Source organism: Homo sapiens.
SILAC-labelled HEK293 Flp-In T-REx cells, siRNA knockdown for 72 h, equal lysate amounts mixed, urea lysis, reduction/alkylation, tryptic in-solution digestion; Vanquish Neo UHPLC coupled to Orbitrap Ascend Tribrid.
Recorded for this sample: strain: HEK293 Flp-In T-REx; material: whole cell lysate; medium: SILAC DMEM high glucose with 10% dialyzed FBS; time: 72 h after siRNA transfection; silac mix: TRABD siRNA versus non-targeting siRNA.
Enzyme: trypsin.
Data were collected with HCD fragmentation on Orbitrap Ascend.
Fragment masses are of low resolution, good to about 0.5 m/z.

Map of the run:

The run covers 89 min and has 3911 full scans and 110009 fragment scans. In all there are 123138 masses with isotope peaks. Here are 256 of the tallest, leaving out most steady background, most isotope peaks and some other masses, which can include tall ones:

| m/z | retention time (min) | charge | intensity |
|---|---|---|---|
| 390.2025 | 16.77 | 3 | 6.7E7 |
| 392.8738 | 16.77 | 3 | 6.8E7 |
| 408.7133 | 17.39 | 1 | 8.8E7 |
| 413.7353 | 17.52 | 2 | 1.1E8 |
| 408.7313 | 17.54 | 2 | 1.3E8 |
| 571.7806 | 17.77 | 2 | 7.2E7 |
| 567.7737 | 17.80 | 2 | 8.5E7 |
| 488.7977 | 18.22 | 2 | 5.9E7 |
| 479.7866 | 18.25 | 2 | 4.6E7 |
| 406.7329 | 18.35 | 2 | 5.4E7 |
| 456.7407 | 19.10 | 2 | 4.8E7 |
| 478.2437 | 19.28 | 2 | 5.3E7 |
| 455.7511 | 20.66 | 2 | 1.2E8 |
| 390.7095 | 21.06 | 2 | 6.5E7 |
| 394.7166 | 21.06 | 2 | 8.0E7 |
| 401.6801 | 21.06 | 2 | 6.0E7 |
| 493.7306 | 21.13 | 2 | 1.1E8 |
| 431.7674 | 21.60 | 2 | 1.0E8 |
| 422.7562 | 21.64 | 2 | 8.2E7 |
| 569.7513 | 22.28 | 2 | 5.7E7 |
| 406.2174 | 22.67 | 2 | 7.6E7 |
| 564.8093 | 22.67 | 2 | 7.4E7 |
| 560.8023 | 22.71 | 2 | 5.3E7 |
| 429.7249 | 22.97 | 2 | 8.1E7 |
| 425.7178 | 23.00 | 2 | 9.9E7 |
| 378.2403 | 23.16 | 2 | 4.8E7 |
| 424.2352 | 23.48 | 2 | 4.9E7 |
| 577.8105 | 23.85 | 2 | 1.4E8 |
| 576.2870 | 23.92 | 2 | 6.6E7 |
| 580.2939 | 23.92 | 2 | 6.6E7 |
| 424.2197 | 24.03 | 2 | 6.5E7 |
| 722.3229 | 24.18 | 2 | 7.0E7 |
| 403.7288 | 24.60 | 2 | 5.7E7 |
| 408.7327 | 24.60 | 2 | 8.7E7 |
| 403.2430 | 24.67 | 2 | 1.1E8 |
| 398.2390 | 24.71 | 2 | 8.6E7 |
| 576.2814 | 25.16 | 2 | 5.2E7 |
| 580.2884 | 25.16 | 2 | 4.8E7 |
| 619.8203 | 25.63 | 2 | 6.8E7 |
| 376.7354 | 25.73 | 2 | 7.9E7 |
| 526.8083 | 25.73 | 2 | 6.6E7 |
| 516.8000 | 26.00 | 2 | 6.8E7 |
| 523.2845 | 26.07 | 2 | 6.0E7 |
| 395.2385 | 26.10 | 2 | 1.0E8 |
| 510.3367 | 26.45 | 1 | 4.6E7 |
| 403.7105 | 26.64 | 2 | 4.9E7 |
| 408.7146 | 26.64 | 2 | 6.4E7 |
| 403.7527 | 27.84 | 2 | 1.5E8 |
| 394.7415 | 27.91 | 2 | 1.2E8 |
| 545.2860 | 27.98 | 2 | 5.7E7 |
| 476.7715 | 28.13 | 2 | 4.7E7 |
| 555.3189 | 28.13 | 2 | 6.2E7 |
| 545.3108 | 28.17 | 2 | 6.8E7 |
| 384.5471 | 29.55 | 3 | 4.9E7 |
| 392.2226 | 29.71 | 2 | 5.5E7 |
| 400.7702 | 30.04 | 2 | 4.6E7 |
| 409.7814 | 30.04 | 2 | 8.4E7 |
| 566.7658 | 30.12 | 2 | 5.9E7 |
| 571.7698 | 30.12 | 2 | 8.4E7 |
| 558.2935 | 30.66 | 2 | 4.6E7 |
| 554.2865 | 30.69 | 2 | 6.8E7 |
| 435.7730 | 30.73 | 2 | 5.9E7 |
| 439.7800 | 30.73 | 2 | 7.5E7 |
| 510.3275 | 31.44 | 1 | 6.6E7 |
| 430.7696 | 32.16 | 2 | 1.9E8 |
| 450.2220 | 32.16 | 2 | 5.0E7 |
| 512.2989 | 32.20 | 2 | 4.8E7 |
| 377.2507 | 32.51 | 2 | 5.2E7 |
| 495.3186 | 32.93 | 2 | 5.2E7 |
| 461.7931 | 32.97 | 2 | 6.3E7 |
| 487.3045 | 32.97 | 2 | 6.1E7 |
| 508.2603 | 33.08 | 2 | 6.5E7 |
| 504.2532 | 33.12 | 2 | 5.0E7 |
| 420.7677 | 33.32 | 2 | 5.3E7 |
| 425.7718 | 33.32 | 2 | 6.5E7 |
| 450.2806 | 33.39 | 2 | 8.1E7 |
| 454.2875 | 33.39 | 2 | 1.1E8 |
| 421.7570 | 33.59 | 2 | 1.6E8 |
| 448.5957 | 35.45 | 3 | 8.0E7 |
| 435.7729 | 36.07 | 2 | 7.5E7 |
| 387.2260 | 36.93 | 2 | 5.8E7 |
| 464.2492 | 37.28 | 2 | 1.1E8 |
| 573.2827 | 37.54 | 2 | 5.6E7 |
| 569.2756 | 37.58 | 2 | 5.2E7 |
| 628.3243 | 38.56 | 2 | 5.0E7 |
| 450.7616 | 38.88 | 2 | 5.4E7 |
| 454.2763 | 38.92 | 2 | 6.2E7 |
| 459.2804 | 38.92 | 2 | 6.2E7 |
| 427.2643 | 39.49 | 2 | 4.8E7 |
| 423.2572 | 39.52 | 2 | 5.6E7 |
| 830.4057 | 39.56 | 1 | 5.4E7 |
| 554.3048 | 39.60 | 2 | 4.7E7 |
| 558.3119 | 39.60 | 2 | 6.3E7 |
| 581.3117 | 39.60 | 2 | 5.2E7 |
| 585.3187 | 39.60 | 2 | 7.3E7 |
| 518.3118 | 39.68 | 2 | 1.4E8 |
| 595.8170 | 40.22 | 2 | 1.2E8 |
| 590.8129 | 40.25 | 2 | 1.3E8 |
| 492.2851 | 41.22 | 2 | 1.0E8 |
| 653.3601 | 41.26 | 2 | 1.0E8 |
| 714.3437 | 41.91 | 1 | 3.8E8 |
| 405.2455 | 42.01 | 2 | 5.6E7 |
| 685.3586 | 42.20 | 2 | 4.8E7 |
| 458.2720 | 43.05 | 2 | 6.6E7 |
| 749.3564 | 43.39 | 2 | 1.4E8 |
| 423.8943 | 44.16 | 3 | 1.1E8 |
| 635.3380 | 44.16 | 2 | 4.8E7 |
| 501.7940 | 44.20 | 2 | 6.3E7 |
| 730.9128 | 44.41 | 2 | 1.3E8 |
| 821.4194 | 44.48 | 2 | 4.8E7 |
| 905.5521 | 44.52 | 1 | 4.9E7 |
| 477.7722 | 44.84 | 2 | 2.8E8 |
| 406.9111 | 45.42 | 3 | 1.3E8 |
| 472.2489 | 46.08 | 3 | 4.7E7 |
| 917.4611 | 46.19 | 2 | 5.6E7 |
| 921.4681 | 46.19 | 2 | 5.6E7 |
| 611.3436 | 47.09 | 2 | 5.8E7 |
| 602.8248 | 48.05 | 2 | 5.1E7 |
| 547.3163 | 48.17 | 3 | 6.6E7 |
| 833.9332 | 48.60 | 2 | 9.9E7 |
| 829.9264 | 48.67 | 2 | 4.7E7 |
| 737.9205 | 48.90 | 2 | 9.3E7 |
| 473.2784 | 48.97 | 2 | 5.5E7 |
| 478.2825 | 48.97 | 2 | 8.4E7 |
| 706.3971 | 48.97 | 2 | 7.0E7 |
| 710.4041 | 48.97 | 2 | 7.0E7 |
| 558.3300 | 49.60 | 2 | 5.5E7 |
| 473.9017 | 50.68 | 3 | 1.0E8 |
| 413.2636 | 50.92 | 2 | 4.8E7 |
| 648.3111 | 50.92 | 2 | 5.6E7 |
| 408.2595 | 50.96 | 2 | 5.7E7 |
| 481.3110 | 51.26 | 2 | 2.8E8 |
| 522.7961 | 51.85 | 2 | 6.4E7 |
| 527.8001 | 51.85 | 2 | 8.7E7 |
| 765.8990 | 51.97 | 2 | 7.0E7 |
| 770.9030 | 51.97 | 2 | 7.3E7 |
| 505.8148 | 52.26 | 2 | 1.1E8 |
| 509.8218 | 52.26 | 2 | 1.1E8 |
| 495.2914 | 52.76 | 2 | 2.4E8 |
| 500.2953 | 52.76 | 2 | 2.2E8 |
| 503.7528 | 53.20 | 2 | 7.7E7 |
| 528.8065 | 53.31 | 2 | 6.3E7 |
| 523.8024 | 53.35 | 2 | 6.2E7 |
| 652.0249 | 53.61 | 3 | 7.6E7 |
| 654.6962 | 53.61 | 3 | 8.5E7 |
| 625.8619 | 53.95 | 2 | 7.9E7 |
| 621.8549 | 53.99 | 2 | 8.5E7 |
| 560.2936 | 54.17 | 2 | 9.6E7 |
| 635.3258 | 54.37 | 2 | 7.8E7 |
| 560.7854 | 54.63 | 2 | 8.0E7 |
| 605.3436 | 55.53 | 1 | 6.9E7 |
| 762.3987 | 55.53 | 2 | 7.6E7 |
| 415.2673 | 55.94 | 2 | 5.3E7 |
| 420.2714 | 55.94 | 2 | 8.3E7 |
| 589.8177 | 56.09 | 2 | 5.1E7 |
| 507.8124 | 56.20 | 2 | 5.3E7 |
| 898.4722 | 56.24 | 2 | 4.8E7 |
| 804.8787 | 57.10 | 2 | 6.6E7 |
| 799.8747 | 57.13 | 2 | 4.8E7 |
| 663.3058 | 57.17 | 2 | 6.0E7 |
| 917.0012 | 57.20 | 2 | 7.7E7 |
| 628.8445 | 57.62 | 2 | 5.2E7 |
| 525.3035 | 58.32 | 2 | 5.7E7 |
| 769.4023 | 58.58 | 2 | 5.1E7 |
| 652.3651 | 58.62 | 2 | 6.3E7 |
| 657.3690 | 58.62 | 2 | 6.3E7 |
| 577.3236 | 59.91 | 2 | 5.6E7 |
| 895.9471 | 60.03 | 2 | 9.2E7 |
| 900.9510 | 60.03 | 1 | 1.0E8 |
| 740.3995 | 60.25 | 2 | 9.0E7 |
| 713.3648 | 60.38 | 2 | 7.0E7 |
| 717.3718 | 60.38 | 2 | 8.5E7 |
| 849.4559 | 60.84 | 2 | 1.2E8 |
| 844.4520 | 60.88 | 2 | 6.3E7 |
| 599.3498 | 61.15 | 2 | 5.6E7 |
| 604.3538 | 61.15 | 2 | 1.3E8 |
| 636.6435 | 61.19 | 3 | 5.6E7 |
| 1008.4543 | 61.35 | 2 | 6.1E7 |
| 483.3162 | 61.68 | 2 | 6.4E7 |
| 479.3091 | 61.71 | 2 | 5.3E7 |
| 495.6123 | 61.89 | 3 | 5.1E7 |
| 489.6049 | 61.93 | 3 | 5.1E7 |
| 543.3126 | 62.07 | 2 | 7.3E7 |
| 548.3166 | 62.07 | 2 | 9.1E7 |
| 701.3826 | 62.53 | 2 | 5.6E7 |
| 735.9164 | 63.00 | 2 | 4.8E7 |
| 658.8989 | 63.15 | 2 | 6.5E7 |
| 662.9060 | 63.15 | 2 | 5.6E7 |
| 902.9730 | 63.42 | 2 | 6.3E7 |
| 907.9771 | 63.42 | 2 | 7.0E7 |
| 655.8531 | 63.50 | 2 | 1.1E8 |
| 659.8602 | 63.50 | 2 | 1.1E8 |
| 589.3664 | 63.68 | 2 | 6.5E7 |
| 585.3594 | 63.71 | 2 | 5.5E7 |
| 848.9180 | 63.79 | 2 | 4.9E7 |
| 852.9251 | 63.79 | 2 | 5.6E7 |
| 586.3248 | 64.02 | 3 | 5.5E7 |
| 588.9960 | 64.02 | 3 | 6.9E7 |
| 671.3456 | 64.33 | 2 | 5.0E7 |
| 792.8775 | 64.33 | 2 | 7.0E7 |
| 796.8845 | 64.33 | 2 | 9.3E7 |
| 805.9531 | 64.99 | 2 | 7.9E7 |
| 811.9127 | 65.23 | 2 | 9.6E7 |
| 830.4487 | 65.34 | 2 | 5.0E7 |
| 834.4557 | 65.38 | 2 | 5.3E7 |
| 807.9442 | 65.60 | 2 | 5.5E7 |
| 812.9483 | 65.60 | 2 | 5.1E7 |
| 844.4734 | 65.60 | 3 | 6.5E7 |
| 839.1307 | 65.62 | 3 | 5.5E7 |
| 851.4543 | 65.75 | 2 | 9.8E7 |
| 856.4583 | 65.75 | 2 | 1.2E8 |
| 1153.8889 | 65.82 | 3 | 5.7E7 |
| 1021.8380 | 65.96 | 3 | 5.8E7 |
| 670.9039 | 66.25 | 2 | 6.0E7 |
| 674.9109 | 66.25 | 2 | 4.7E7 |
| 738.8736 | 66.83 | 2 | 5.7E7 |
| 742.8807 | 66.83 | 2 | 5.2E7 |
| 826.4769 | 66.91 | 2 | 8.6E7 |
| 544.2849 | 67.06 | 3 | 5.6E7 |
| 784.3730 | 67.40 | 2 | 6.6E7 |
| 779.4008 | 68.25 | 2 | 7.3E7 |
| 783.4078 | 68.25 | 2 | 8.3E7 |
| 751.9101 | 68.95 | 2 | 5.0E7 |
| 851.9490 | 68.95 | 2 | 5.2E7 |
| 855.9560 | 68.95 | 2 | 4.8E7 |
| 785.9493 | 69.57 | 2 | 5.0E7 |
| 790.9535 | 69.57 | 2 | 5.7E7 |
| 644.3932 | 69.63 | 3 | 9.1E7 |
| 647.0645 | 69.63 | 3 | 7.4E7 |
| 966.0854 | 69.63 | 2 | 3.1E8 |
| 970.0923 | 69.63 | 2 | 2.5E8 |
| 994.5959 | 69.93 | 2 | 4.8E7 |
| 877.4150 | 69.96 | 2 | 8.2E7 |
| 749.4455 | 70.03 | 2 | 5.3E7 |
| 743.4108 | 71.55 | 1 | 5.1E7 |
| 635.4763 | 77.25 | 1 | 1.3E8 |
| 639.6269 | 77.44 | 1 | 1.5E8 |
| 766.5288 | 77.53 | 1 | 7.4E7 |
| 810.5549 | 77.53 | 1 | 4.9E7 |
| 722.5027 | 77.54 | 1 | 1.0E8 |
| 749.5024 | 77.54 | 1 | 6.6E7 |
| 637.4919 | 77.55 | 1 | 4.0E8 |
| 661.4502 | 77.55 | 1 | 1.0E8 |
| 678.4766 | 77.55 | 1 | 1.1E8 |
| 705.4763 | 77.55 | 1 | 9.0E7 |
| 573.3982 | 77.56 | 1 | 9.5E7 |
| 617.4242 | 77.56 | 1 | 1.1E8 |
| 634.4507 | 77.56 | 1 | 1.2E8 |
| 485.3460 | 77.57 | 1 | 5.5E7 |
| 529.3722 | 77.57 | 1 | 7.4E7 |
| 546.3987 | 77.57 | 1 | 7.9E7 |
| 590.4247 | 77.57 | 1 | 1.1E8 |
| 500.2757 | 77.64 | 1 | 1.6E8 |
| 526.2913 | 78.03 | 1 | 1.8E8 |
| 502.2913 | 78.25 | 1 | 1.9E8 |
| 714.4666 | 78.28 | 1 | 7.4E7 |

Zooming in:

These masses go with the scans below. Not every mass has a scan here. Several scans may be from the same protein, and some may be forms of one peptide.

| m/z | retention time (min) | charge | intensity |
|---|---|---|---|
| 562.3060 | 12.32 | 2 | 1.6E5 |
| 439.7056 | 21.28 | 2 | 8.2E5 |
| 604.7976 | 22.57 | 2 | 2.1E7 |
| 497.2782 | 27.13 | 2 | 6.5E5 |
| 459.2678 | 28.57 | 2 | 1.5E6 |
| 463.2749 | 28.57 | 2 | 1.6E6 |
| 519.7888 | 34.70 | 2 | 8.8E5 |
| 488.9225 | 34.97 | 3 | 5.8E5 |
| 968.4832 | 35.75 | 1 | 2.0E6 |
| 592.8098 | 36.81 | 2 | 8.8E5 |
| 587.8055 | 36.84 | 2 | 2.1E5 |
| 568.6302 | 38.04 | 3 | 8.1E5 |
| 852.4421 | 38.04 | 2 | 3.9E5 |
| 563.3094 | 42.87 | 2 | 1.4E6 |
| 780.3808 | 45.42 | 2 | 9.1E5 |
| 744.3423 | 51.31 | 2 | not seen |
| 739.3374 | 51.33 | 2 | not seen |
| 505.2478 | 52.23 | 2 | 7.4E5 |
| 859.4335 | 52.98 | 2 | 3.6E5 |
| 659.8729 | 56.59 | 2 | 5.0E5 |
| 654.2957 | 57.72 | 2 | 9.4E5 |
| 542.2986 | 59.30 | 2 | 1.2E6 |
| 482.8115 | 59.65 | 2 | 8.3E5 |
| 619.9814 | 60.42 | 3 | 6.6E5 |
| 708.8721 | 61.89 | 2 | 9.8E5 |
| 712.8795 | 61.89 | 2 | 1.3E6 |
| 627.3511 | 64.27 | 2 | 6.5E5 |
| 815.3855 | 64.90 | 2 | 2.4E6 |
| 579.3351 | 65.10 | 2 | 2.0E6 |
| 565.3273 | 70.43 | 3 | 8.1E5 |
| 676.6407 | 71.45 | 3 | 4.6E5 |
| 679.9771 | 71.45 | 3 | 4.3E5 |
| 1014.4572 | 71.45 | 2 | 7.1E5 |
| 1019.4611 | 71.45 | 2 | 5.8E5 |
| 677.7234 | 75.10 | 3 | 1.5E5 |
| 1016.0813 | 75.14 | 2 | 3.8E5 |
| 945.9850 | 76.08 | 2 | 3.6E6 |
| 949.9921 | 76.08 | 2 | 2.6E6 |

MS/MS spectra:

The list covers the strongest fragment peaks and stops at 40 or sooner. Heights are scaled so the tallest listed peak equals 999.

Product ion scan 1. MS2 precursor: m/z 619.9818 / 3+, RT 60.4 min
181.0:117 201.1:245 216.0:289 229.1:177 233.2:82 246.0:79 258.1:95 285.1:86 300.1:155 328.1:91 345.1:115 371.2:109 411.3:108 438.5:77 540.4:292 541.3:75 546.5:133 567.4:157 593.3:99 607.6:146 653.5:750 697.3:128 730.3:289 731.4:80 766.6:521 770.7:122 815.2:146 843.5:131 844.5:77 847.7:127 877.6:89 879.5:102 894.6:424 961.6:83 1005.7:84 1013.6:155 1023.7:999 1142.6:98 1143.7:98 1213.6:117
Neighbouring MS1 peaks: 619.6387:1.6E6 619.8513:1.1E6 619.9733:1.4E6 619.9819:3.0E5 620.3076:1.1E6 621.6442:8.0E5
Peaks accounted for: 961.6 = y8; 697.3 = y12 2+; 770.7 = y13 2+; 233.2 = b4 2+; 300.1 = b3-H2O; 879.5 = b8-H2O; 843.5 = b15-H2O 2+
Interpretation: YGPFVADFADK[Label:13C(6)15N(2)]LNEQK[Label:13C(6)15N(2)]
P(correct): 75%
Protein: ATP synthase peripheral stalk subunit b, mitochondrial (ATP5PB, P24539), if the peptide is right

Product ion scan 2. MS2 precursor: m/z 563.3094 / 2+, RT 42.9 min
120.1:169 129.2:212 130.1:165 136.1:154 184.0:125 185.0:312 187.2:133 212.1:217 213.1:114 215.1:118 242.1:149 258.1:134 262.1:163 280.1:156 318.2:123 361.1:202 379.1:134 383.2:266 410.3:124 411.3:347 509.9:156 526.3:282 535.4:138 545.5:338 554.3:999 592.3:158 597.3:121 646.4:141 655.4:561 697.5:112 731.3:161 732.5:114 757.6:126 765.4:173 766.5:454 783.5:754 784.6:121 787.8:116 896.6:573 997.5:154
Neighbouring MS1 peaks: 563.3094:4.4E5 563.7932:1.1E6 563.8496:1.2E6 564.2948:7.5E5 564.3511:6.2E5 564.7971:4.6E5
Peaks accounted for: 185.0 = y1; 411.3 = y3; 526.3 = y4; 655.4 = y5; 783.5 = y6; 896.6 = y7; 997.5 = y8; 765.4 = y6-H2O; 212.1 = b2-H2O; 554.3 = precursor-H2O 2+; 784.6 = y6 isotope
Interpretation: QTLQEDLLR[Label:13C(6)15N(4)]
P(correct): 99%
Protein: DNA mismatch repair protein Msh2 (MSH2, P43246)

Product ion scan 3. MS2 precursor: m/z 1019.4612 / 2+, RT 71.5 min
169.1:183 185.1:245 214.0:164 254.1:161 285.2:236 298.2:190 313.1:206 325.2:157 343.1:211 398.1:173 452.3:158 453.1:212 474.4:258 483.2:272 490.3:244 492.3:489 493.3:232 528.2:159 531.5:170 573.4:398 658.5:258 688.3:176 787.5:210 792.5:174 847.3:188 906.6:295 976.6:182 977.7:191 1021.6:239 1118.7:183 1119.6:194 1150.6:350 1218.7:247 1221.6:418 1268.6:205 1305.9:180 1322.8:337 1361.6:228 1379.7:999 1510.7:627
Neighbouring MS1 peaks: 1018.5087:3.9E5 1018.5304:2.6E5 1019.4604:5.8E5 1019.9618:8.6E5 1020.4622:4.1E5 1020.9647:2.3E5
Peaks accounted for: 185.1 = y1; 298.2 = y2; 573.4 = y4; 906.6 = y7; 1021.6 = y8; 1150.6 = y9; 1221.6 = y10; 1322.8 = y11; 1379.7 = y12; 1510.7 = y13; 528.2 = b5; 1361.6 = y12-H2O; 169.1 = b2-NH3; 398.1 = b4-NH3; 688.3 = y5 or a7
Interpretation: GQNDLMGTAEDFADQFLR[Label:13C(6)15N(4)]
P(correct): 99%
Protein: Surfeit locus protein 4 (SURF4, O15260)

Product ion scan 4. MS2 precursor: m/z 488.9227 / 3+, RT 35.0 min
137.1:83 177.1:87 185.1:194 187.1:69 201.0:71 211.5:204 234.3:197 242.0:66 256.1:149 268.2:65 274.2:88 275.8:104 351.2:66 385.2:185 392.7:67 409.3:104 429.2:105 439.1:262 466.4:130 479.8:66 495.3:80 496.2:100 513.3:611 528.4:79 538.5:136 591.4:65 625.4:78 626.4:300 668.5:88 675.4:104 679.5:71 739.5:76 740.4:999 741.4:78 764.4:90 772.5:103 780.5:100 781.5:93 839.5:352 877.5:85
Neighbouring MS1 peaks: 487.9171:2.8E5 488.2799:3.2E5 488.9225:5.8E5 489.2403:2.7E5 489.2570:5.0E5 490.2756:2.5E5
Peaks accounted for: 185.1 = y1; 256.1 = y2; 385.2 = y3; 513.3 = y4; 626.4 = y5; 409.3 = b3; 538.5 = b4; 625.4 = b5; 740.4 = b6; 839.5 = b7; 495.3 = y4-H2O; 496.2 = y4-NH3; 741.4 = b6 isotope
Interpretation: R[Label:13C(6)15N(4)]LEESDVLQEAR[Label:13C(6)15N(4)]
P(correct): 99%
Protein: Mitochondrial import inner membrane translocase subunit TIM44 (TIMM44, O43615)

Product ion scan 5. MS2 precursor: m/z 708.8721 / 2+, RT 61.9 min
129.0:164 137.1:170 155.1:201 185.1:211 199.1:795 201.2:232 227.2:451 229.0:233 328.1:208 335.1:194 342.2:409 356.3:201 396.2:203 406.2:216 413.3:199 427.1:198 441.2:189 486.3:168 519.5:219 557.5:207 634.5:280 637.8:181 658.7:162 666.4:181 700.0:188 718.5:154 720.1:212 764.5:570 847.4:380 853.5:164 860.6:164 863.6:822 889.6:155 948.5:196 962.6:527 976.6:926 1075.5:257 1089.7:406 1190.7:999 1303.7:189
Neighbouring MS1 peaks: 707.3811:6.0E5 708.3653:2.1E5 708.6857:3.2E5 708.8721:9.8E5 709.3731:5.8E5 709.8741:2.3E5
Peaks accounted for: 335.1 = y3; 406.2 = y4; 519.5 = y5; 634.5 = y6; 847.4 = y8; 962.6 = y9; 1075.5 = y10; 1190.7 = y11; 1303.7 = y12; 227.2 = b2; 342.2 = b3; 129.0 = y1-H2O; 666.4 = b6-H2O; 199.1 = a2; 700.0 = precursor-H2O 2+
Interpretation: ILDIDNVDLAMGK
P(correct): 99%
Protein: Mitochondrial import inner membrane translocase subunit TIM44 (TIMM44, O43615)

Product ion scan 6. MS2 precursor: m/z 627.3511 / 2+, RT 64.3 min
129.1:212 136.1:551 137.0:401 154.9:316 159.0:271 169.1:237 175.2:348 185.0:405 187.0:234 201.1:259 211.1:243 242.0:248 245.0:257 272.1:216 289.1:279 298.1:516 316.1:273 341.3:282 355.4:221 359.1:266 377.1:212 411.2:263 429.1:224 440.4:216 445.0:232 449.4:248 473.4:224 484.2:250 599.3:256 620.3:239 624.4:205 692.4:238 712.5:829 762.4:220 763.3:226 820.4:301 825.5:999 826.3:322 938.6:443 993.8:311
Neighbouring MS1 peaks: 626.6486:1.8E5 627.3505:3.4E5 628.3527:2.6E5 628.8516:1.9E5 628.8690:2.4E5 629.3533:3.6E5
Peaks accounted for: 185.0 = y1; 242.0 = y2; 355.4 = y3; 484.2 = y4; 599.3 = y5; 712.5 = y6; 825.5 = y7; 938.6 = y8; 316.1 = b3; 429.1 = b4; 298.1 = b3-H2O; 411.2 = b4-H2O; 175.2 = a2; 826.3 = y7 isotope
Interpretation: DSLIIIDELGR[Label:13C(6)15N(4)]
P(correct): 99%
Protein: DNA mismatch repair protein Msh2 (MSH2, P43246)

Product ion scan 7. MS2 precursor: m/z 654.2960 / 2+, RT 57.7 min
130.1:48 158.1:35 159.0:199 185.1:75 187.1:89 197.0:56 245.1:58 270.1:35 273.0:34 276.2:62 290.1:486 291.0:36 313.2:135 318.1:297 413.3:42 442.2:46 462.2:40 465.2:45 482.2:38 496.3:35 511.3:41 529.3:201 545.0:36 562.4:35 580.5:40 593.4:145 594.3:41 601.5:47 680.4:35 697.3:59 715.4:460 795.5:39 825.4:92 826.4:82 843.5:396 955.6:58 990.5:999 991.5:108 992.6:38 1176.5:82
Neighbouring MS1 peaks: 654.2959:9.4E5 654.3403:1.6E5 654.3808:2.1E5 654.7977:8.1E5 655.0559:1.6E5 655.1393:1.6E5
Peaks accounted for: 185.1 = y1; 313.2 = y2; 442.2 = y3; 529.3 = y4; 715.4 = y5; 843.5 = y6; 990.5 = y7; 1176.5 = y8; 318.1 = b2; 465.2 = b3; 593.4 = b4; 511.3 = y4-H2O; 697.3 = y5-H2O; 825.4 = y6-H2O; 413.3 = y6-H2O 2+; 290.1 = a2; 159.0 = imm W; 594.3 = b4 isotope; 991.5 = y7 isotope
Interpretation: MWFQWSEQR[Label:13C(6)15N(4)]
P(correct): 99%
Protein: Surfeit locus protein 4 (SURF4, O15260)

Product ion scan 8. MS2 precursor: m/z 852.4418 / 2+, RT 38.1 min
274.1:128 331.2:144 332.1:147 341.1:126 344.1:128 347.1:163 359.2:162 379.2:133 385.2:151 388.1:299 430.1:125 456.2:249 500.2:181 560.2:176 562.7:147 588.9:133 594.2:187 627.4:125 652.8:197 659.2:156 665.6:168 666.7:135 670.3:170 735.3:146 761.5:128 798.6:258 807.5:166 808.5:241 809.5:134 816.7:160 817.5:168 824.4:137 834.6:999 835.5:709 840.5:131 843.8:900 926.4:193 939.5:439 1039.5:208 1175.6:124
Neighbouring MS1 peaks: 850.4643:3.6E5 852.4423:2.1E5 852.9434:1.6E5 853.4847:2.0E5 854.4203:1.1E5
Peaks accounted for: 385.2 = y3; 500.2 = y4; 926.4 = y8; 1039.5 = y9; 588.9 = y10 2+; 652.8 = y11 2+; 843.8 = precursor-H2O 2+
Interpretation: QASIQHIQNAIDTEK[Label:13C(6)15N(2)]
P(correct): 99%
Protein: ATP synthase peripheral stalk subunit b, mitochondrial (ATP5PB, P24539)

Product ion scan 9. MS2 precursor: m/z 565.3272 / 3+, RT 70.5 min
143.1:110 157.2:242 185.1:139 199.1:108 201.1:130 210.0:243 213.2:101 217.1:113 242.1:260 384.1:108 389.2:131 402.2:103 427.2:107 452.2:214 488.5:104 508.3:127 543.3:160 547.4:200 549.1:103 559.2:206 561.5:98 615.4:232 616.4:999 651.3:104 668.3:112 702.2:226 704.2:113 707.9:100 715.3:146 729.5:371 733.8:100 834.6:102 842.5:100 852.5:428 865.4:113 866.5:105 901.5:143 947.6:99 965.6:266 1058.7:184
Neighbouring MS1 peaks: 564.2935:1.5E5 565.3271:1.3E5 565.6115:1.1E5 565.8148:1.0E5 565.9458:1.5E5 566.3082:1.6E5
Peaks accounted for: 242.1 = y2; 389.2 = y3; 616.4 = y6; 729.5 = y7; 842.5 = y8; 1058.7 = y10; 185.1 = b2; 852.5 = b8; 427.2 = b8 2+; 965.6 = b9; 947.6 = b9-H2O; 157.2 = a2
Interpretation: ALTDK[Label:13C(6)15N(2)]VTDLLGGLFSK[Label:13C(6)15N(2)]
P(correct): 99%
Protein: Mitochondrial import inner membrane translocase subunit TIM44 (TIMM44, O43615)

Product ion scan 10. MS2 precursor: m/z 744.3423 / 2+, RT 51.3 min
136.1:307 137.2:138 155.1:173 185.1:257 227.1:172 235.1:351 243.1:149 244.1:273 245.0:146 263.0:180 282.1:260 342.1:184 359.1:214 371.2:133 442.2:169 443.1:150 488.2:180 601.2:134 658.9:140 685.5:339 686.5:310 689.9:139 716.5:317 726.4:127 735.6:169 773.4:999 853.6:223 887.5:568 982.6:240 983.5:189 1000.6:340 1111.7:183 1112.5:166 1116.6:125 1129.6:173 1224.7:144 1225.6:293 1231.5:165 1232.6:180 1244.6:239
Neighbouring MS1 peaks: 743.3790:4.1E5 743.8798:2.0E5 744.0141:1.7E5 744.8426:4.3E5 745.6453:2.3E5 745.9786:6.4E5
Peaks accounted for: 185.1 = y1; 371.2 = y2; 442.2 = y3; 773.4 = y6; 887.5 = y7; 1000.6 = y8; 1129.6 = y9; 1244.6 = y10; 244.1 = b2; 359.1 = b3; 488.2 = b4; 601.2 = b5; 1111.7 = y9-H2O; 227.1 = b2-NH3; 342.1 = b3-NH3; 735.6 = precursor-H2O 2+; 136.1 = imm Y
Interpretation: DQDELNPYAAWR[Label:13C(6)15N(4)]
P(correct): 99%
Protein: Mitochondrial import inner membrane translocase subunit TIM44 (TIMM44, O43615)

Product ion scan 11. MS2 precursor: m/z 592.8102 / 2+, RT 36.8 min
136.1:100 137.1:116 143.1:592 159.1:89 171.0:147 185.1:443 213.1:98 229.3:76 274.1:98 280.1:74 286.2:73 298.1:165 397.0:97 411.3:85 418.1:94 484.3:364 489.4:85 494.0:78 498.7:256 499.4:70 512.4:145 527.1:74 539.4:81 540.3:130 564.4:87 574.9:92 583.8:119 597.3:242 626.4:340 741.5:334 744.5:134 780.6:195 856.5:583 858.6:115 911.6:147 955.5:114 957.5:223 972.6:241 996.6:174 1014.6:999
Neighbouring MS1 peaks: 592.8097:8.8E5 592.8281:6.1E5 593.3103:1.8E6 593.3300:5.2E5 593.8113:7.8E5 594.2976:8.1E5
Peaks accounted for: 185.1 = y1; 298.1 = y2; 411.3 = y3; 512.4 = y4; 626.4 = y5; 741.5 = y6; 856.5 = y7; 957.5 = y8; 1014.6 = y9; 564.4 = y10 2+; 171.0 = b2; 996.6 = y9-H2O; 143.1 = a2; 583.8 = precursor-H2O 2+
Interpretation: GLGTDDNTLIR[Label:13C(6)15N(4)]
P(correct): 99%
Protein: Annexin A4 (ANXA4, P09525)

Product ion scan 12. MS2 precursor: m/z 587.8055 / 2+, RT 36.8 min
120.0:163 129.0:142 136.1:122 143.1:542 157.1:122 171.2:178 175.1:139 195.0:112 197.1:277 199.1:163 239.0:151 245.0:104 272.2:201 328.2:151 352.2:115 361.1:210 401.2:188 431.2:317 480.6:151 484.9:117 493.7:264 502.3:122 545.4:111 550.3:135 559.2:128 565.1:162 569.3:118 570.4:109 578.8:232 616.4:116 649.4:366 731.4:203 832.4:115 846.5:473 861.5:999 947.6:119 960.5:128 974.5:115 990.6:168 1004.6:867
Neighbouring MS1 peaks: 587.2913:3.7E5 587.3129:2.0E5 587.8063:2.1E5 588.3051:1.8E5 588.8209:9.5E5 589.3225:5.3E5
Compared with scan 11, this peptide measures about 10.01 Da lighter. Recurring here: scan 11's b2. Moved by the same mass: that scan's y1 to 175.1, y3 to 401.2, y4 to 502.3, y5 to 616.4, y6 to 731.4.
Peaks accounted for: 175.1 = y1; 401.2 = y3; 502.3 = y4; 616.4 = y5; 731.4 = y6; 846.5 = y7; 947.6 = y8; 1004.6 = y9; 171.2 = b2; 559.2 = b6; 157.1 = y1-H2O; 143.1 = a2; 578.8 = precursor-H2O 2+
Interpretation: GLGTDDNTLIR
P(correct): 99%
Protein: Annexin A4 (ANXA4, P09525)

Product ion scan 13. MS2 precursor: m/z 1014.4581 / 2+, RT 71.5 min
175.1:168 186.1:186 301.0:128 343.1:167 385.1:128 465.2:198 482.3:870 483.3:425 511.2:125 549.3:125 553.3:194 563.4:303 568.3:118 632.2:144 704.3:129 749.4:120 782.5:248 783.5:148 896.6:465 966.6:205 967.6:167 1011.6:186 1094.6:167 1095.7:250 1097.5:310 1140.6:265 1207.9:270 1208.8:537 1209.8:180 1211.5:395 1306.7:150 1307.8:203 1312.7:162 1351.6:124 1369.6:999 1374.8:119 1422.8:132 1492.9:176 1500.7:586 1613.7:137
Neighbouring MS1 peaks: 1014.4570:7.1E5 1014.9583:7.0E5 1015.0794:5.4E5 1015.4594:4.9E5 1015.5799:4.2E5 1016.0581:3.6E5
Against scan 3, the neutral mass is about 10.01 Da lighter. Moved by the same mass: that scan's y1 to 175.1, y4 to 563.4, y7 to 896.6, y8 to 1011.6, y9 to 1140.6.
Peaks accounted for: 175.1 = y1; 563.4 = y4; 749.4 = y6; 896.6 = y7; 1011.6 = y8; 1140.6 = y9; 1211.5 = y10; 1312.7 = y11; 1369.6 = y12; 1500.7 = y13; 1613.7 = y14; 186.1 = b2; 1351.6 = y12-H2O; 511.2 = b5-NH3
Interpretation: GQNDLMGTAEDFADQFLR
P(correct): 98%
Protein: Surfeit locus protein 4 (SURF4, O15260)

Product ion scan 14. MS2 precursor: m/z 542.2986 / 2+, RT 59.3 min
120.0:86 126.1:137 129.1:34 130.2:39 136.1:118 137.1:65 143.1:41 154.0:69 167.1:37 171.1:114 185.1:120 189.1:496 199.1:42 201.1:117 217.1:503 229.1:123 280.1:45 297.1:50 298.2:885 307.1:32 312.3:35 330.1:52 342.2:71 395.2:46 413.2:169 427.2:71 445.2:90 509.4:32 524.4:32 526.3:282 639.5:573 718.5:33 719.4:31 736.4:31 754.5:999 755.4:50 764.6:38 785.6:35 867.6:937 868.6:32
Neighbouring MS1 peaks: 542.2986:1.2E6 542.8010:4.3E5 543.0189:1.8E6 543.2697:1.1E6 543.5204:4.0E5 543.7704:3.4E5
Peaks accounted for: 185.1 = y1; 298.2 = y2; 413.2 = y3; 526.3 = y4; 639.5 = y5; 754.5 = y6; 867.6 = y7; 217.1 = b2; 330.1 = b3; 445.2 = b4; 167.1 = y1-H2O; 395.2 = y3-H2O; 736.4 = y6-H2O; 199.1 = b2-H2O; 312.3 = b3-H2O; 427.2 = b4-H2O; 189.1 = a2; 755.4 = y6 isotope; 868.6 = y7 isotope
Interpretation: SEIDLLDIR[Label:13C(6)15N(4)]
P(correct): 99%
Protein: Annexin A3 (ANXA3, P12429)

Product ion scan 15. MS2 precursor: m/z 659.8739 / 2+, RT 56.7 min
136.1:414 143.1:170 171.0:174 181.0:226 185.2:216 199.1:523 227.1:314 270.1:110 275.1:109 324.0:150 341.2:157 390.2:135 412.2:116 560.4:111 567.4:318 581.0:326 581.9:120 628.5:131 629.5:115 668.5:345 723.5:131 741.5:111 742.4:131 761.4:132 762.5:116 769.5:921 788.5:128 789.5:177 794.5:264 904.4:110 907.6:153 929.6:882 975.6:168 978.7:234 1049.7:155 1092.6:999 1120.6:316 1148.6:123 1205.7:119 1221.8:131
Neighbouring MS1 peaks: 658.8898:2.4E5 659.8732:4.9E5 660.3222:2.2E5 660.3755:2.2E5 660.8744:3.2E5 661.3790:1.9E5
Peaks accounted for: 185.2 = y1; 567.4 = y5; 668.5 = y6; 769.5 = y7; 929.6 = y8; 1092.6 = y9; 1205.7 = y10; 227.1 = b2; 390.2 = b3; 199.1 = a2; 136.1 = imm Y
Interpretation: LLYC[Carbamidomethyl]TTGVLLR[Label:13C(6)15N(4)]
P(correct): 99%
Protein: ATP-dependent RNA helicase DHX29 (DHX29, Q7Z478) (or a close relative)

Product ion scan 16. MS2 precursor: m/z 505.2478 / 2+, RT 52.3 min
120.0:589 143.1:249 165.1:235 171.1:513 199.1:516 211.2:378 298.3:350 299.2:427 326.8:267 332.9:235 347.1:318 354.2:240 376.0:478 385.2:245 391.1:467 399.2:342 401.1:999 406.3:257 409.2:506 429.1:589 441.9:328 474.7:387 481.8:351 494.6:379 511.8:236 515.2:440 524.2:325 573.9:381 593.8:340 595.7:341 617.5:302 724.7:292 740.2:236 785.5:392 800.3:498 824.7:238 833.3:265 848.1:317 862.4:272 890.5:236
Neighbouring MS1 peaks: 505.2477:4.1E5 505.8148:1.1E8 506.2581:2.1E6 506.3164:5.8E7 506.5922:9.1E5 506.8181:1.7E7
Peaks accounted for: no ion series assigned
Interpretation: no confident match

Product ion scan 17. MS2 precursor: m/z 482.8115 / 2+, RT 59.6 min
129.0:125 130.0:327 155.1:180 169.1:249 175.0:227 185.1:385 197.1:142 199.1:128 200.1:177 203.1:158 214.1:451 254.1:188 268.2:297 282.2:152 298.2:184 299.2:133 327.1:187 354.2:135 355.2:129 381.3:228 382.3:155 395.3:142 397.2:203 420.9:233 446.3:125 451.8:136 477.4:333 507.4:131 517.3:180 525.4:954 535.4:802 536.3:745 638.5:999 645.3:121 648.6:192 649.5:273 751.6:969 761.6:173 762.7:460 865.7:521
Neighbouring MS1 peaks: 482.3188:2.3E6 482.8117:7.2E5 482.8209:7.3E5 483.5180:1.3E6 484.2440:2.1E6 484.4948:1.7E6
Peaks accounted for: 185.1 = y1; 397.2 = y3; 525.4 = y4; 638.5 = y5; 751.6 = y6; 865.7 = y7; 214.1 = b2; 327.1 = b3; 197.1 = b2-NH3
Interpretation: VNLLQIVR[Label:13C(6)15N(4)]
P(correct): 99%
Protein: NADH dehydrogenase [ubiquinone] 1 beta subcomplex subunit 1 (NDUFB1, O75438)

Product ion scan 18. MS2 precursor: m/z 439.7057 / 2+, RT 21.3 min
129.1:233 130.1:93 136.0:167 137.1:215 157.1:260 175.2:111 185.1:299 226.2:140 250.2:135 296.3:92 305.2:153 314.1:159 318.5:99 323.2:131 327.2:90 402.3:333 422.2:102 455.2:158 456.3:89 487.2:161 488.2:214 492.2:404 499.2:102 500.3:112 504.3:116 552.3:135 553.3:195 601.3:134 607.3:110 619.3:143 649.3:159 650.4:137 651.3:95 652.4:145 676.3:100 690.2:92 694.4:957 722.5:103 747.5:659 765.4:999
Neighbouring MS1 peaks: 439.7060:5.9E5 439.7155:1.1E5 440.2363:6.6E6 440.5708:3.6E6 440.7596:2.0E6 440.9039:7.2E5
Peaks accounted for: 492.2 = y3; 607.3 = y4; 694.4 = y5; 765.4 = y6; 314.1 = y2-H2O; 157.1 = a2; 185.1 = y1 or b2; 676.3 = b6-H2O or y5-H2O
Interpretation: IASDC[Carbamidomethyl]FR[Label:13C(6)15N(4)]
P(correct): 99%
Protein: NTF2-related export protein 2 (NXT2, Q9NPJ8) (or a close relative)

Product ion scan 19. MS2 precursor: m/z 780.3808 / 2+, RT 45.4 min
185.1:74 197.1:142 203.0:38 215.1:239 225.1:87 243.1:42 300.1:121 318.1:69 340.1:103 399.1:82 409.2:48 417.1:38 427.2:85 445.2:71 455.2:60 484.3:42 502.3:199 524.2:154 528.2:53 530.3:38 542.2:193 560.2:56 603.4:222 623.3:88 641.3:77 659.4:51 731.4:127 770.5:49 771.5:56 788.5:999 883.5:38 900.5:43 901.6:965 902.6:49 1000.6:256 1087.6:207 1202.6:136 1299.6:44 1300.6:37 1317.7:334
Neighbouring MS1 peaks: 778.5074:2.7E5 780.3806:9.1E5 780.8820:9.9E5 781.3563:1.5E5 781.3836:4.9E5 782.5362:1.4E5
Peaks accounted for: 185.1 = y1; 502.3 = y4; 603.4 = y5; 731.4 = y6; 788.5 = y7; 901.6 = y8; 1000.6 = y9; 1087.6 = y10; 1202.6 = y11; 1317.7 = y12; 243.1 = b2; 560.2 = b5; 427.2 = y3-H2O; 484.3 = y4-H2O; 770.5 = y7-H2O; 883.5 = y8-H2O; 1299.6 = y12-H2O; 225.1 = b2-H2O; 340.1 = b3-H2O; 455.2 = b4-H2O; 542.2 = b5-H2O; 641.3 = b6-H2O; 215.1 = a2; 902.6 = y8 isotope
Interpretation: EIDDSVLGQTGPYR[Label:13C(6)15N(4)]
P(correct): 99%
Protein: Mitochondrial import inner membrane translocase subunit TIM44 (TIMM44, O43615)

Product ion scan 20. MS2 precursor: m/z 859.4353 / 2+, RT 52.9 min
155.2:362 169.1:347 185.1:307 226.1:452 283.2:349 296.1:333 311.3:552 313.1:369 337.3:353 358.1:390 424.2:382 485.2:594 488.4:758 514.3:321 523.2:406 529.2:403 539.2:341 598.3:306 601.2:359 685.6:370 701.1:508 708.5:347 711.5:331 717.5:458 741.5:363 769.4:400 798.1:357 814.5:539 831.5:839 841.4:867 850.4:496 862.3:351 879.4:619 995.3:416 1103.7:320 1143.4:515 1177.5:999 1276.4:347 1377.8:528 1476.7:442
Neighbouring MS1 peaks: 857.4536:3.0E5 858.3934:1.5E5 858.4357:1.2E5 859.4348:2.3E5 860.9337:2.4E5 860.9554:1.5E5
Peaks accounted for: 155.2 = y1; 226.1 = y2; 879.4 = y7; 1177.5 = y10; 1276.4 = y11; 1377.8 = y12; 1476.7 = y13; 598.3 = b7; 424.2 = b5-H2O; 850.4 = precursor-H2O 2+
Interpretation: GALVTVGQLSC[Carbamidomethyl]YDQAK[Label:13C(6)15N(2)]
P(correct): 99%
Protein: Mitochondrial dicarboxylate carrier (SLC25A10, Q9UBX3)

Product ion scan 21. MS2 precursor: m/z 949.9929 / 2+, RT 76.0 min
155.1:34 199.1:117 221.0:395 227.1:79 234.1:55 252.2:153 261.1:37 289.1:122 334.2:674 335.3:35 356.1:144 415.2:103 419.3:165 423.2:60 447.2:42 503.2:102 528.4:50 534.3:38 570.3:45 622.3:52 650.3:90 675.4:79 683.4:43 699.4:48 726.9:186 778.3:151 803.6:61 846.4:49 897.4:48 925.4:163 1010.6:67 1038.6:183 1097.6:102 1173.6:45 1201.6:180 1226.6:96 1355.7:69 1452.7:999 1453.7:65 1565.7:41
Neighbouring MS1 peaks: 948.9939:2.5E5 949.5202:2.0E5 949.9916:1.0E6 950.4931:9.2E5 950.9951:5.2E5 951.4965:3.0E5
Peaks accounted for: 155.1 = y1; 252.2 = y2; 415.2 = y3; 528.4 = y4; 675.4 = y5; 803.6 = y6; 1097.6 = y8; 1226.6 = y9; 1355.7 = y10; 1452.7 = y11; 726.9 = y11 2+; 1565.7 = y12; 221.0 = b2; 334.2 = b3; 447.2 = b4; 234.1 = y2-H2O; 419.3 = a4; 1453.7 = y11 isotope
Interpretation: YGLIPEEFFQFLYPK[Label:13C(6)15N(2)]
P(correct): 99%
Protein: ATP synthase peripheral stalk subunit b, mitochondrial (ATP5PB, P24539)

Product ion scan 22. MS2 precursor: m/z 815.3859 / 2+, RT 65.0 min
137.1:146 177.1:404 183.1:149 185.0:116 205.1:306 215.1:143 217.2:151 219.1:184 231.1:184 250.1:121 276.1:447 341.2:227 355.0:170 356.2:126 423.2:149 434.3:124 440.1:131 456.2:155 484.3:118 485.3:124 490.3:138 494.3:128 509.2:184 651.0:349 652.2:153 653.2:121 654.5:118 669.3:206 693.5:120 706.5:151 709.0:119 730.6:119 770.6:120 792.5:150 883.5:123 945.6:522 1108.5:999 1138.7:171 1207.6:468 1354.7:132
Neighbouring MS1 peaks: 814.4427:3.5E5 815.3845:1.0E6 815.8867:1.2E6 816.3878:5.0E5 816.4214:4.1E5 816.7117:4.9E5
Peaks accounted for: 341.2 = y3; 456.2 = y4; 669.3 = y6; 945.6 = y8; 1108.5 = y9; 1207.6 = y10; 1354.7 = y11; 205.1 = b2; 276.1 = b3; 423.2 = b4; 137.1 = y1-H2O; 177.1 = a2; 494.3 = a5
Interpretation: GFAFVYFENVDDAK[Label:13C(6)15N(2)]
P(correct): 99%
Protein: Transformer-2 protein homolog beta (TRA2B, P62995)

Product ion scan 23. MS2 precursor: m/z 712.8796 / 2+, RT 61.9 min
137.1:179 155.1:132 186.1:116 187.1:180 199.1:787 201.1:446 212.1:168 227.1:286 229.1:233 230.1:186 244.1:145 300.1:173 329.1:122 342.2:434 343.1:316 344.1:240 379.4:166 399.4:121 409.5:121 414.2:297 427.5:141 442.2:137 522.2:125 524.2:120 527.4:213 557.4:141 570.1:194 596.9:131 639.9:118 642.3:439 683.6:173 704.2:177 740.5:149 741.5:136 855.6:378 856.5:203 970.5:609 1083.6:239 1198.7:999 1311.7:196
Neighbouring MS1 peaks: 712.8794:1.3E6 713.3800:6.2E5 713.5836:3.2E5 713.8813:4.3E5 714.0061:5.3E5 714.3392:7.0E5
Compared with scan 5, this peptide measures about 8.01 Da heavier. Recurring here: that scan's b2 and b3. Shifted by that mass: that scan's y4 to 414.2, y5 to 527.4, y6 to 642.3, y8 to 855.6, y9 to 970.5.
Peaks accounted for: 155.1 = y1; 212.1 = y2; 414.2 = y4; 527.4 = y5; 642.3 = y6; 855.6 = y8; 970.5 = y9; 1083.6 = y10; 1198.7 = y11; 1311.7 = y12; 227.1 = b2; 342.2 = b3; 570.1 = b5; 137.1 = y1-H2O; 199.1 = a2; 704.2 = precursor-H2O 2+; 856.5 = y8 isotope
Interpretation: ILDIDNVDLAMGK[Label:13C(6)15N(2)]
P(correct): 99%
Protein: Mitochondrial import inner membrane translocase subunit TIM44 (TIMM44, O43615)

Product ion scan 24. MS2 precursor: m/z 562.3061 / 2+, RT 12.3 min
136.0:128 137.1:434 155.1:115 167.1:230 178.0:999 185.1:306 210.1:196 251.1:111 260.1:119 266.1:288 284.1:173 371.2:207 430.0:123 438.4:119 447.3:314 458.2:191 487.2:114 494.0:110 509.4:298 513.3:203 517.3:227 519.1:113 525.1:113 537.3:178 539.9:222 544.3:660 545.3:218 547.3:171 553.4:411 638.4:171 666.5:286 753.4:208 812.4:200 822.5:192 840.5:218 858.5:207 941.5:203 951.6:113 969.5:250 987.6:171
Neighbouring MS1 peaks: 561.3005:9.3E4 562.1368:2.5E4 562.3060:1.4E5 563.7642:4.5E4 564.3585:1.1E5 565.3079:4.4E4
Peaks accounted for: 155.1 = y1; 284.1 = y2; 371.2 = y3; 458.2 = y4; 438.4 = b4; 537.3 = b5; 666.5 = b6; 753.4 = b7; 840.5 = b8; 969.5 = b9; 137.1 = y1-H2O; 822.5 = b8-H2O; 951.6 = b9-H2O; 210.1 = a2; 509.4 = a5; 638.4 = a6; 812.4 = a8; 941.5 = a9; 553.4 = precursor-H2O 2+
Interpretation: R[Label:13C(6)15N(4)]ATVVESSEK[Label:13C(6)15N(2)]
P(correct): 99%
Protein: 14-3-3 protein gamma (YWHAG, P61981)

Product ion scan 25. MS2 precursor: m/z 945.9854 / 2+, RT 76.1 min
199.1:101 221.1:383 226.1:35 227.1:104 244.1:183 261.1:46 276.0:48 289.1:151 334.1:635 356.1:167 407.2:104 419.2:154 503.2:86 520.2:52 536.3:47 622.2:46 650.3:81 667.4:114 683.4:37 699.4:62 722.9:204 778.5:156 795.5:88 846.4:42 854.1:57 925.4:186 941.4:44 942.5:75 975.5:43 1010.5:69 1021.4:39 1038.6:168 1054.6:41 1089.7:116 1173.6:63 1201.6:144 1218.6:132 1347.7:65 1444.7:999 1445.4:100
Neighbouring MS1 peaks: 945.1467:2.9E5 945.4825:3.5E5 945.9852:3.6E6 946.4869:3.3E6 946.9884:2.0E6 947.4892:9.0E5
Compared with scan 21, the neutral mass is about 8.01 Da lighter. Recurring here: scan 21's b2 and b3. Shifted by that mass: scan 21's y2 to 244.1, y3 to 407.2, y4 to 520.2, y5 to 667.4, y6 to 795.5.
Peaks accounted for: 244.1 = y2; 407.2 = y3; 520.2 = y4; 667.4 = y5; 795.5 = y6; 942.5 = y7; 1089.7 = y8; 1218.6 = y9; 1347.7 = y10; 1444.7 = y11; 722.9 = y11 2+; 221.1 = b2; 334.1 = b3; 226.1 = y2-H2O; 227.1 = y2-NH3; 503.2 = y4-NH3; 650.3 = y5-NH3; 778.5 = y6-NH3; 1201.6 = y9-NH3; 419.2 = a4
Interpretation: YGLIPEEFFQFLYPK
P(correct): 99%
Protein: ATP synthase peripheral stalk subunit b, mitochondrial (ATP5PB, P24539)

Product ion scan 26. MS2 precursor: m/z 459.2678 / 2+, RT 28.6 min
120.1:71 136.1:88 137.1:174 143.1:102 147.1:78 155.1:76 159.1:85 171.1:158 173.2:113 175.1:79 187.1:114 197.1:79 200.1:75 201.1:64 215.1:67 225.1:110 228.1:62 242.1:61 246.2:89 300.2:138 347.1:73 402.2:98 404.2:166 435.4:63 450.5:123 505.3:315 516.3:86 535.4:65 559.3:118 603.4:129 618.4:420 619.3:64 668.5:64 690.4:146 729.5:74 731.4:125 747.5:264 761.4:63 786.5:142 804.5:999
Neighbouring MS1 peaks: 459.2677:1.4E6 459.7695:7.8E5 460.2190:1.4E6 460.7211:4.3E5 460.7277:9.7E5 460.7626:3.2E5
Peaks accounted for: 147.1 = y1; 246.2 = y2; 404.2 = y4; 505.3 = y5; 618.4 = y6; 747.5 = y7; 804.5 = y8; 171.1 = b2; 300.2 = b3; 228.1 = y2-H2O; 729.5 = y7-H2O; 786.5 = y8-H2O; 143.1 = a2; 450.5 = precursor-H2O 2+; 619.3 = y6 isotope
Interpretation: LGELTGTVK
P(correct): 99%
Protein: Mitochondrial import inner membrane translocase subunit TIM44 (TIMM44, O43615)

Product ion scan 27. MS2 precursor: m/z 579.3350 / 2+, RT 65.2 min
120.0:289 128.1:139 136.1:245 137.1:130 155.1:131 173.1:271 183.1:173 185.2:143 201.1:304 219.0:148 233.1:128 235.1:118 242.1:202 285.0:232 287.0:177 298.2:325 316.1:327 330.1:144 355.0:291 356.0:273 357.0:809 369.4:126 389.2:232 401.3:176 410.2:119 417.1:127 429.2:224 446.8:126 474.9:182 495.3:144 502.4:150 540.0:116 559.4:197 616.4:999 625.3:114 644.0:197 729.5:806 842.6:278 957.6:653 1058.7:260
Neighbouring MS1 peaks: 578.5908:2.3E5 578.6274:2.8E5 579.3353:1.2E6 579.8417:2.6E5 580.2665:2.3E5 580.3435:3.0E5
Against scan 9, the neutral mass is about 536.30 Da lighter. Shared peaks include scan 9's y2, y3, y6, y7, y8 and y10. Moved by the same mass: scan 9's b8 to 316.1 (b3 here), b9 to 429.2 (b4 here).
Peaks accounted for: 155.1 = y1; 242.1 = y2; 389.2 = y3; 502.4 = y4; 559.4 = y5; 616.4 = y6; 729.5 = y7; 842.6 = y8; 957.6 = y9; 1058.7 = y10; 201.1 = b2; 316.1 = b3; 429.2 = b4; 183.1 = b2-H2O; 298.2 = b3-H2O; 173.1 = a2; 401.3 = a4; 120.0 = imm F
Interpretation: VTDLLGGLFSK[Label:13C(6)15N(2)]
P(correct): 99%
Protein: Mitochondrial import inner membrane translocase subunit TIM44 (TIMM44, O43615)

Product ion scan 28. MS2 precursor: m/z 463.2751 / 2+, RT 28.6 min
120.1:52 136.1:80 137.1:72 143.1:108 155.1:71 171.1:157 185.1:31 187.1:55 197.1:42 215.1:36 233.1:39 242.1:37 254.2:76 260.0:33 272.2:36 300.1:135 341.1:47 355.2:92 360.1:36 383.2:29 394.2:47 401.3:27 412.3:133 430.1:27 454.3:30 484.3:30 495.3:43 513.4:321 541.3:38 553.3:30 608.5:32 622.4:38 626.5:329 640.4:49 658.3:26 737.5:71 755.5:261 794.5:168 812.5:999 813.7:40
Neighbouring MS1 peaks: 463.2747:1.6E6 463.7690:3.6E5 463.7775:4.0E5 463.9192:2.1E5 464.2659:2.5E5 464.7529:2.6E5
Against scan 26, the neutral mass is about 8.01 Da heavier. The peaks in common include that scan's b2 and b3. Shifted by that mass: scan 26's y1 to 155.1, y2 to 254.2, y4 to 412.3, y5 to 513.4, y6 to 626.5.
Peaks accounted for: 155.1 = y1; 254.2 = y2; 355.2 = y3; 412.3 = y4; 513.4 = y5; 626.5 = y6; 755.5 = y7; 812.5 = y8; 171.1 = b2; 300.1 = b3; 394.2 = y4-H2O; 495.3 = y5-H2O; 608.5 = y6-H2O; 737.5 = y7-H2O; 794.5 = y8-H2O; 553.3 = b6-H2O; 143.1 = a2; 272.2 = a3; 454.3 = precursor-H2O 2+; 813.7 = y8 isotope
Interpretation: LGELTGTVK[Label:13C(6)15N(2)]
P(correct): 99%
Protein: Mitochondrial import inner membrane translocase subunit TIM44 (TIMM44, O43615)

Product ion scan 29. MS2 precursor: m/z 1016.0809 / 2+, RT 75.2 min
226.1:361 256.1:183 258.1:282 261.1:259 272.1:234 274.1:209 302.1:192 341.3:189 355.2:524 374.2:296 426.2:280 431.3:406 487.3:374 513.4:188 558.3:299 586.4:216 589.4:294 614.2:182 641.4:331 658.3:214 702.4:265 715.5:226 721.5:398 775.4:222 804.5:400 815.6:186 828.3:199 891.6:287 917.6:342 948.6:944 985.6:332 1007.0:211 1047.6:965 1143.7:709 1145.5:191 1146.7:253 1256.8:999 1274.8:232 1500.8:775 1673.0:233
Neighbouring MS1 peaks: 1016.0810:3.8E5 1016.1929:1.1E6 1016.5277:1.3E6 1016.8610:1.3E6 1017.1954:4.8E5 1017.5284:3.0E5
Peaks accounted for: 355.2 = y3; 426.2 = y4; 589.4 = y5; 702.4 = y6; 815.6 = y7; 985.6 = y9; 1143.7 = y11; 1256.8 = y12; 1673.0 = y16; 258.1 = b3; 513.4 = b6; 775.4 = b8; 341.3 = b4-H2O; 658.3 = b7-H2O; 1007.0 = precursor-H2O 2+
Interpretation: TGVTGPYVLGTGLILYALSK[Label:13C(6)15N(2)]
P(correct): 99%
Protein: ATP synthase peripheral stalk subunit b, mitochondrial (ATP5PB, P24539)

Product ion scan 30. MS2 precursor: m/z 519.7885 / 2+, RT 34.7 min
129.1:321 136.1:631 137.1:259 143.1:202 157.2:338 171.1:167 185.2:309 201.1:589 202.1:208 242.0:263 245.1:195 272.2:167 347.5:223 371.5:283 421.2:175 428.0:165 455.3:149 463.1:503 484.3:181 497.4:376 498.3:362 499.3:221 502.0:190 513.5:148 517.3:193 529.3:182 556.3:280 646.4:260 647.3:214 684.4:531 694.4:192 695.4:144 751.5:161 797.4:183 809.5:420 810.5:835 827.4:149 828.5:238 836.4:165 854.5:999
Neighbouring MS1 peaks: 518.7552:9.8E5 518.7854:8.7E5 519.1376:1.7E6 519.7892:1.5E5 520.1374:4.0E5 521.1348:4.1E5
Peaks accounted for: 272.2 = y2; 556.3 = y4; 684.4 = y5; 797.4 = y6; 854.5 = y7; 484.3 = y8 2+; 157.2 = a2; 185.2 = y1 or b2; 428.0 = y7 2+ or b8 2+; 836.4 = b8-H2O or y7-H2O
Interpretation: ALGLQFHSR[Label:13C(6)15N(4)]
P(correct): 99%
Protein: Mitochondrial import inner membrane translocase subunit TIM44 (TIMM44, O43615)

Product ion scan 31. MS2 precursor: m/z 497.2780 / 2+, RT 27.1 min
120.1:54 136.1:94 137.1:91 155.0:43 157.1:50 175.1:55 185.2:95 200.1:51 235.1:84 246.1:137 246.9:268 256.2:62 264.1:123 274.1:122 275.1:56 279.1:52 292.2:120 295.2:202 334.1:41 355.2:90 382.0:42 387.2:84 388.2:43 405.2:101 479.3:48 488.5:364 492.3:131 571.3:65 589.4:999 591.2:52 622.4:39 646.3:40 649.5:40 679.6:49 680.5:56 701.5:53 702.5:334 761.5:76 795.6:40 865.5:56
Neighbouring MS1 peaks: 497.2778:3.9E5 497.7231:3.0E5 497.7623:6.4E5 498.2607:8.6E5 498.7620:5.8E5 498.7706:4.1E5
Peaks accounted for: 185.2 = y1; 256.2 = y2; 355.2 = y3; 492.3 = y4; 246.9 = y4 2+; 589.4 = y5; 295.2 = y5 2+; 702.5 = y6; 865.5 = y7; 292.2 = b2; 405.2 = b3; 571.3 = y5-H2O; 274.1 = b2-H2O; 387.2 = b3-H2O; 622.4 = b5-NH3; 264.1 = a2; 488.5 = precursor-H2O 2+; 136.1 = imm Y
Interpretation: QYLPHVAR[Label:13C(6)15N(4)]
P(correct): 99%
Protein: Surfeit locus protein 4 (SURF4, O15260)

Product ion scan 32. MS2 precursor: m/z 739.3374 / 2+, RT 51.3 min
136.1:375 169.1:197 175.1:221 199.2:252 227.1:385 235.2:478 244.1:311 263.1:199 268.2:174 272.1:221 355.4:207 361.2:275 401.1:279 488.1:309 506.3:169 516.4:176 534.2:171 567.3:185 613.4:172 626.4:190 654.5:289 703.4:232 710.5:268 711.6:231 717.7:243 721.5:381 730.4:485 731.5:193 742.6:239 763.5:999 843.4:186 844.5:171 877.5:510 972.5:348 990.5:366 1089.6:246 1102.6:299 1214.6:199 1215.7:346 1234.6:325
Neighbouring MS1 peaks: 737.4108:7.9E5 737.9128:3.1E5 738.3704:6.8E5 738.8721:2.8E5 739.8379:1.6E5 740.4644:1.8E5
Against scan 10, the neutral mass is about 10.01 Da lighter. Recurring here: scan 10's b2 and b4. Shifted by that mass: scan 10's y1 to 175.1, y2 to 361.2, y6 to 763.5, y7 to 877.5, y8 to 990.5.
Peaks accounted for: 175.1 = y1; 361.2 = y2; 763.5 = y6; 877.5 = y7; 990.5 = y8; 1234.6 = y10; 244.1 = b2; 488.1 = b4; 1102.6 = y9-NH3; 227.1 = b2-NH3; 730.4 = precursor-H2O 2+; 136.1 = imm Y
Interpretation: DQDELNPYAAWR
P(correct): 99%
Protein: Mitochondrial import inner membrane translocase subunit TIM44 (TIMM44, O43615)

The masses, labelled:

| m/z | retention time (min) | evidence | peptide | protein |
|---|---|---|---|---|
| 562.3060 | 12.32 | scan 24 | R[Label:13C(6)15N(4)]ATVVESSEK[Label:13C(6)15N(2)] | YWHAG |
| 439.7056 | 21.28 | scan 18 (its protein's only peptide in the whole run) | IASDC[Carbamidomethyl]FR[Label:13C(6)15N(4)] | NXT2 (or a close relative) (rests on one peptide) |
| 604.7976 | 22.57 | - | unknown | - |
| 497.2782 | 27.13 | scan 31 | QYLPHVAR[Label:13C(6)15N(4)] | SURF4 |
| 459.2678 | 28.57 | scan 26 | LGELTGTVK | TIMM44 |
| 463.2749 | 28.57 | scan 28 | LGELTGTVK[Label:13C(6)15N(2)] | TIMM44 |
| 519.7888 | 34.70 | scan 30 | ALGLQFHSR[Label:13C(6)15N(4)] | TIMM44 |
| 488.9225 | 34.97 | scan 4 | R[Label:13C(6)15N(4)]LEESDVLQEAR[Label:13C(6)15N(4)] | TIMM44 |
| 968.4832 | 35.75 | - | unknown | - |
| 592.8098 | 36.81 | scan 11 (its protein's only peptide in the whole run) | GLGTDDNTLIR[Label:13C(6)15N(4)] | ANXA4 (rests on one peptide) |
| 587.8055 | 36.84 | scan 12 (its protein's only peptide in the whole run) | GLGTDDNTLIR | ANXA4 (rests on one peptide) |
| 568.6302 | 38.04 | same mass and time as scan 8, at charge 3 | QASIQHIQNAIDTEK[Label:13C(6)15N(2)] | ATP5PB |
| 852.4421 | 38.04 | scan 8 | QASIQHIQNAIDTEK[Label:13C(6)15N(2)] | ATP5PB |
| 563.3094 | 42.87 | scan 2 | QTLQEDLLR[Label:13C(6)15N(4)] | MSH2 |
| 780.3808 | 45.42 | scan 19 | EIDDSVLGQTGPYR[Label:13C(6)15N(4)] | TIMM44 |
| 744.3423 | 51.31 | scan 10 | DQDELNPYAAWR[Label:13C(6)15N(4)] | TIMM44 |
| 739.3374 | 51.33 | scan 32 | DQDELNPYAAWR | TIMM44 |
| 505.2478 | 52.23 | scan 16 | unknown | - |
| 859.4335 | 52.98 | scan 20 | GALVTVGQLSC[Carbamidomethyl]YDQAK[Label:13C(6)15N(2)] | SLC25A10 |
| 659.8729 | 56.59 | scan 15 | LLYC[Carbamidomethyl]TTGVLLR[Label:13C(6)15N(4)] | DHX29 (or a close relative) |
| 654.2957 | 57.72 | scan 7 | MWFQWSEQR[Label:13C(6)15N(4)] | SURF4 |
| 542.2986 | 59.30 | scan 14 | SEIDLLDIR[Label:13C(6)15N(4)] | ANXA3 |
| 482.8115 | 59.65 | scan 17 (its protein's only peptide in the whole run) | VNLLQIVR[Label:13C(6)15N(4)] | NDUFB1 (rests on one peptide) |
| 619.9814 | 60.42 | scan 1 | YGPFVADFADK[Label:13C(6)15N(2)]LNEQK[Label:13C(6)15N(2)] (uncertain) | ATP5PB, if the peptide is right |
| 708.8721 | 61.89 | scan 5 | ILDIDNVDLAMGK | TIMM44 |
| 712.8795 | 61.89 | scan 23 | ILDIDNVDLAMGK[Label:13C(6)15N(2)] | TIMM44 |
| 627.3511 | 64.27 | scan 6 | DSLIIIDELGR[Label:13C(6)15N(4)] | MSH2 |
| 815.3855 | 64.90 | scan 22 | GFAFVYFENVDDAK[Label:13C(6)15N(2)] | TRA2B |
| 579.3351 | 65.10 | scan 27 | VTDLLGGLFSK[Label:13C(6)15N(2)] | TIMM44 |
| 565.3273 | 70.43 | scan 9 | ALTDK[Label:13C(6)15N(2)]VTDLLGGLFSK[Label:13C(6)15N(2)] | TIMM44 |
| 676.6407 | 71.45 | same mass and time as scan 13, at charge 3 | GQNDLMGTAEDFADQFLR | SURF4 |
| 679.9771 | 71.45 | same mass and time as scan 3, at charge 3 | GQNDLMGTAEDFADQFLR[Label:13C(6)15N(4)] | SURF4 |
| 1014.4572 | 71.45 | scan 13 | GQNDLMGTAEDFADQFLR | SURF4 |
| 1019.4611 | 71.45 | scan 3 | GQNDLMGTAEDFADQFLR[Label:13C(6)15N(4)] | SURF4 |
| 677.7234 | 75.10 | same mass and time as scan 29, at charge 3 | TGVTGPYVLGTGLILYALSK[Label:13C(6)15N(2)] | ATP5PB |
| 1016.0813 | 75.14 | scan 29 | TGVTGPYVLGTGLILYALSK[Label:13C(6)15N(2)] | ATP5PB |
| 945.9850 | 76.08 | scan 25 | YGLIPEEFFQFLYPK | ATP5PB |
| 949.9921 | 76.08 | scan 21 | YGLIPEEFFQFLYPK[Label:13C(6)15N(2)] | ATP5PB |

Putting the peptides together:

- Scans 2 and 6: 2 peptides of DNA mismatch repair protein Msh2 (MSH2, P43246). These scans cover residues 374-382 and 742-752 of its 934 residues.
- Scans 3, 7, 13 and 31: 3 peptides of Surfeit locus protein 4 (SURF4, O15260). These scans cover residues 2-19, 23-30 and 44-52 of its 269 residues.
- Scans 4, 5, 9, 10, 19, 23, 26, 27, 28, 30 and 32: 8 peptides of Mitochondrial import inner membrane translocase subunit TIM44 (TIMM44, O43615). These scans cover residues 90-101, 122-130, 189-202, 278-293, 360-381 and 428-439 of its 452 residues.
- Scans 8, 21, 25 and 29: 3 peptides of ATP synthase peripheral stalk subunit b, mitochondrial (ATP5PB, P24539). These scans cover residues 56-90 and 140-154 of its 256 residues. Scan 1 may belong here too.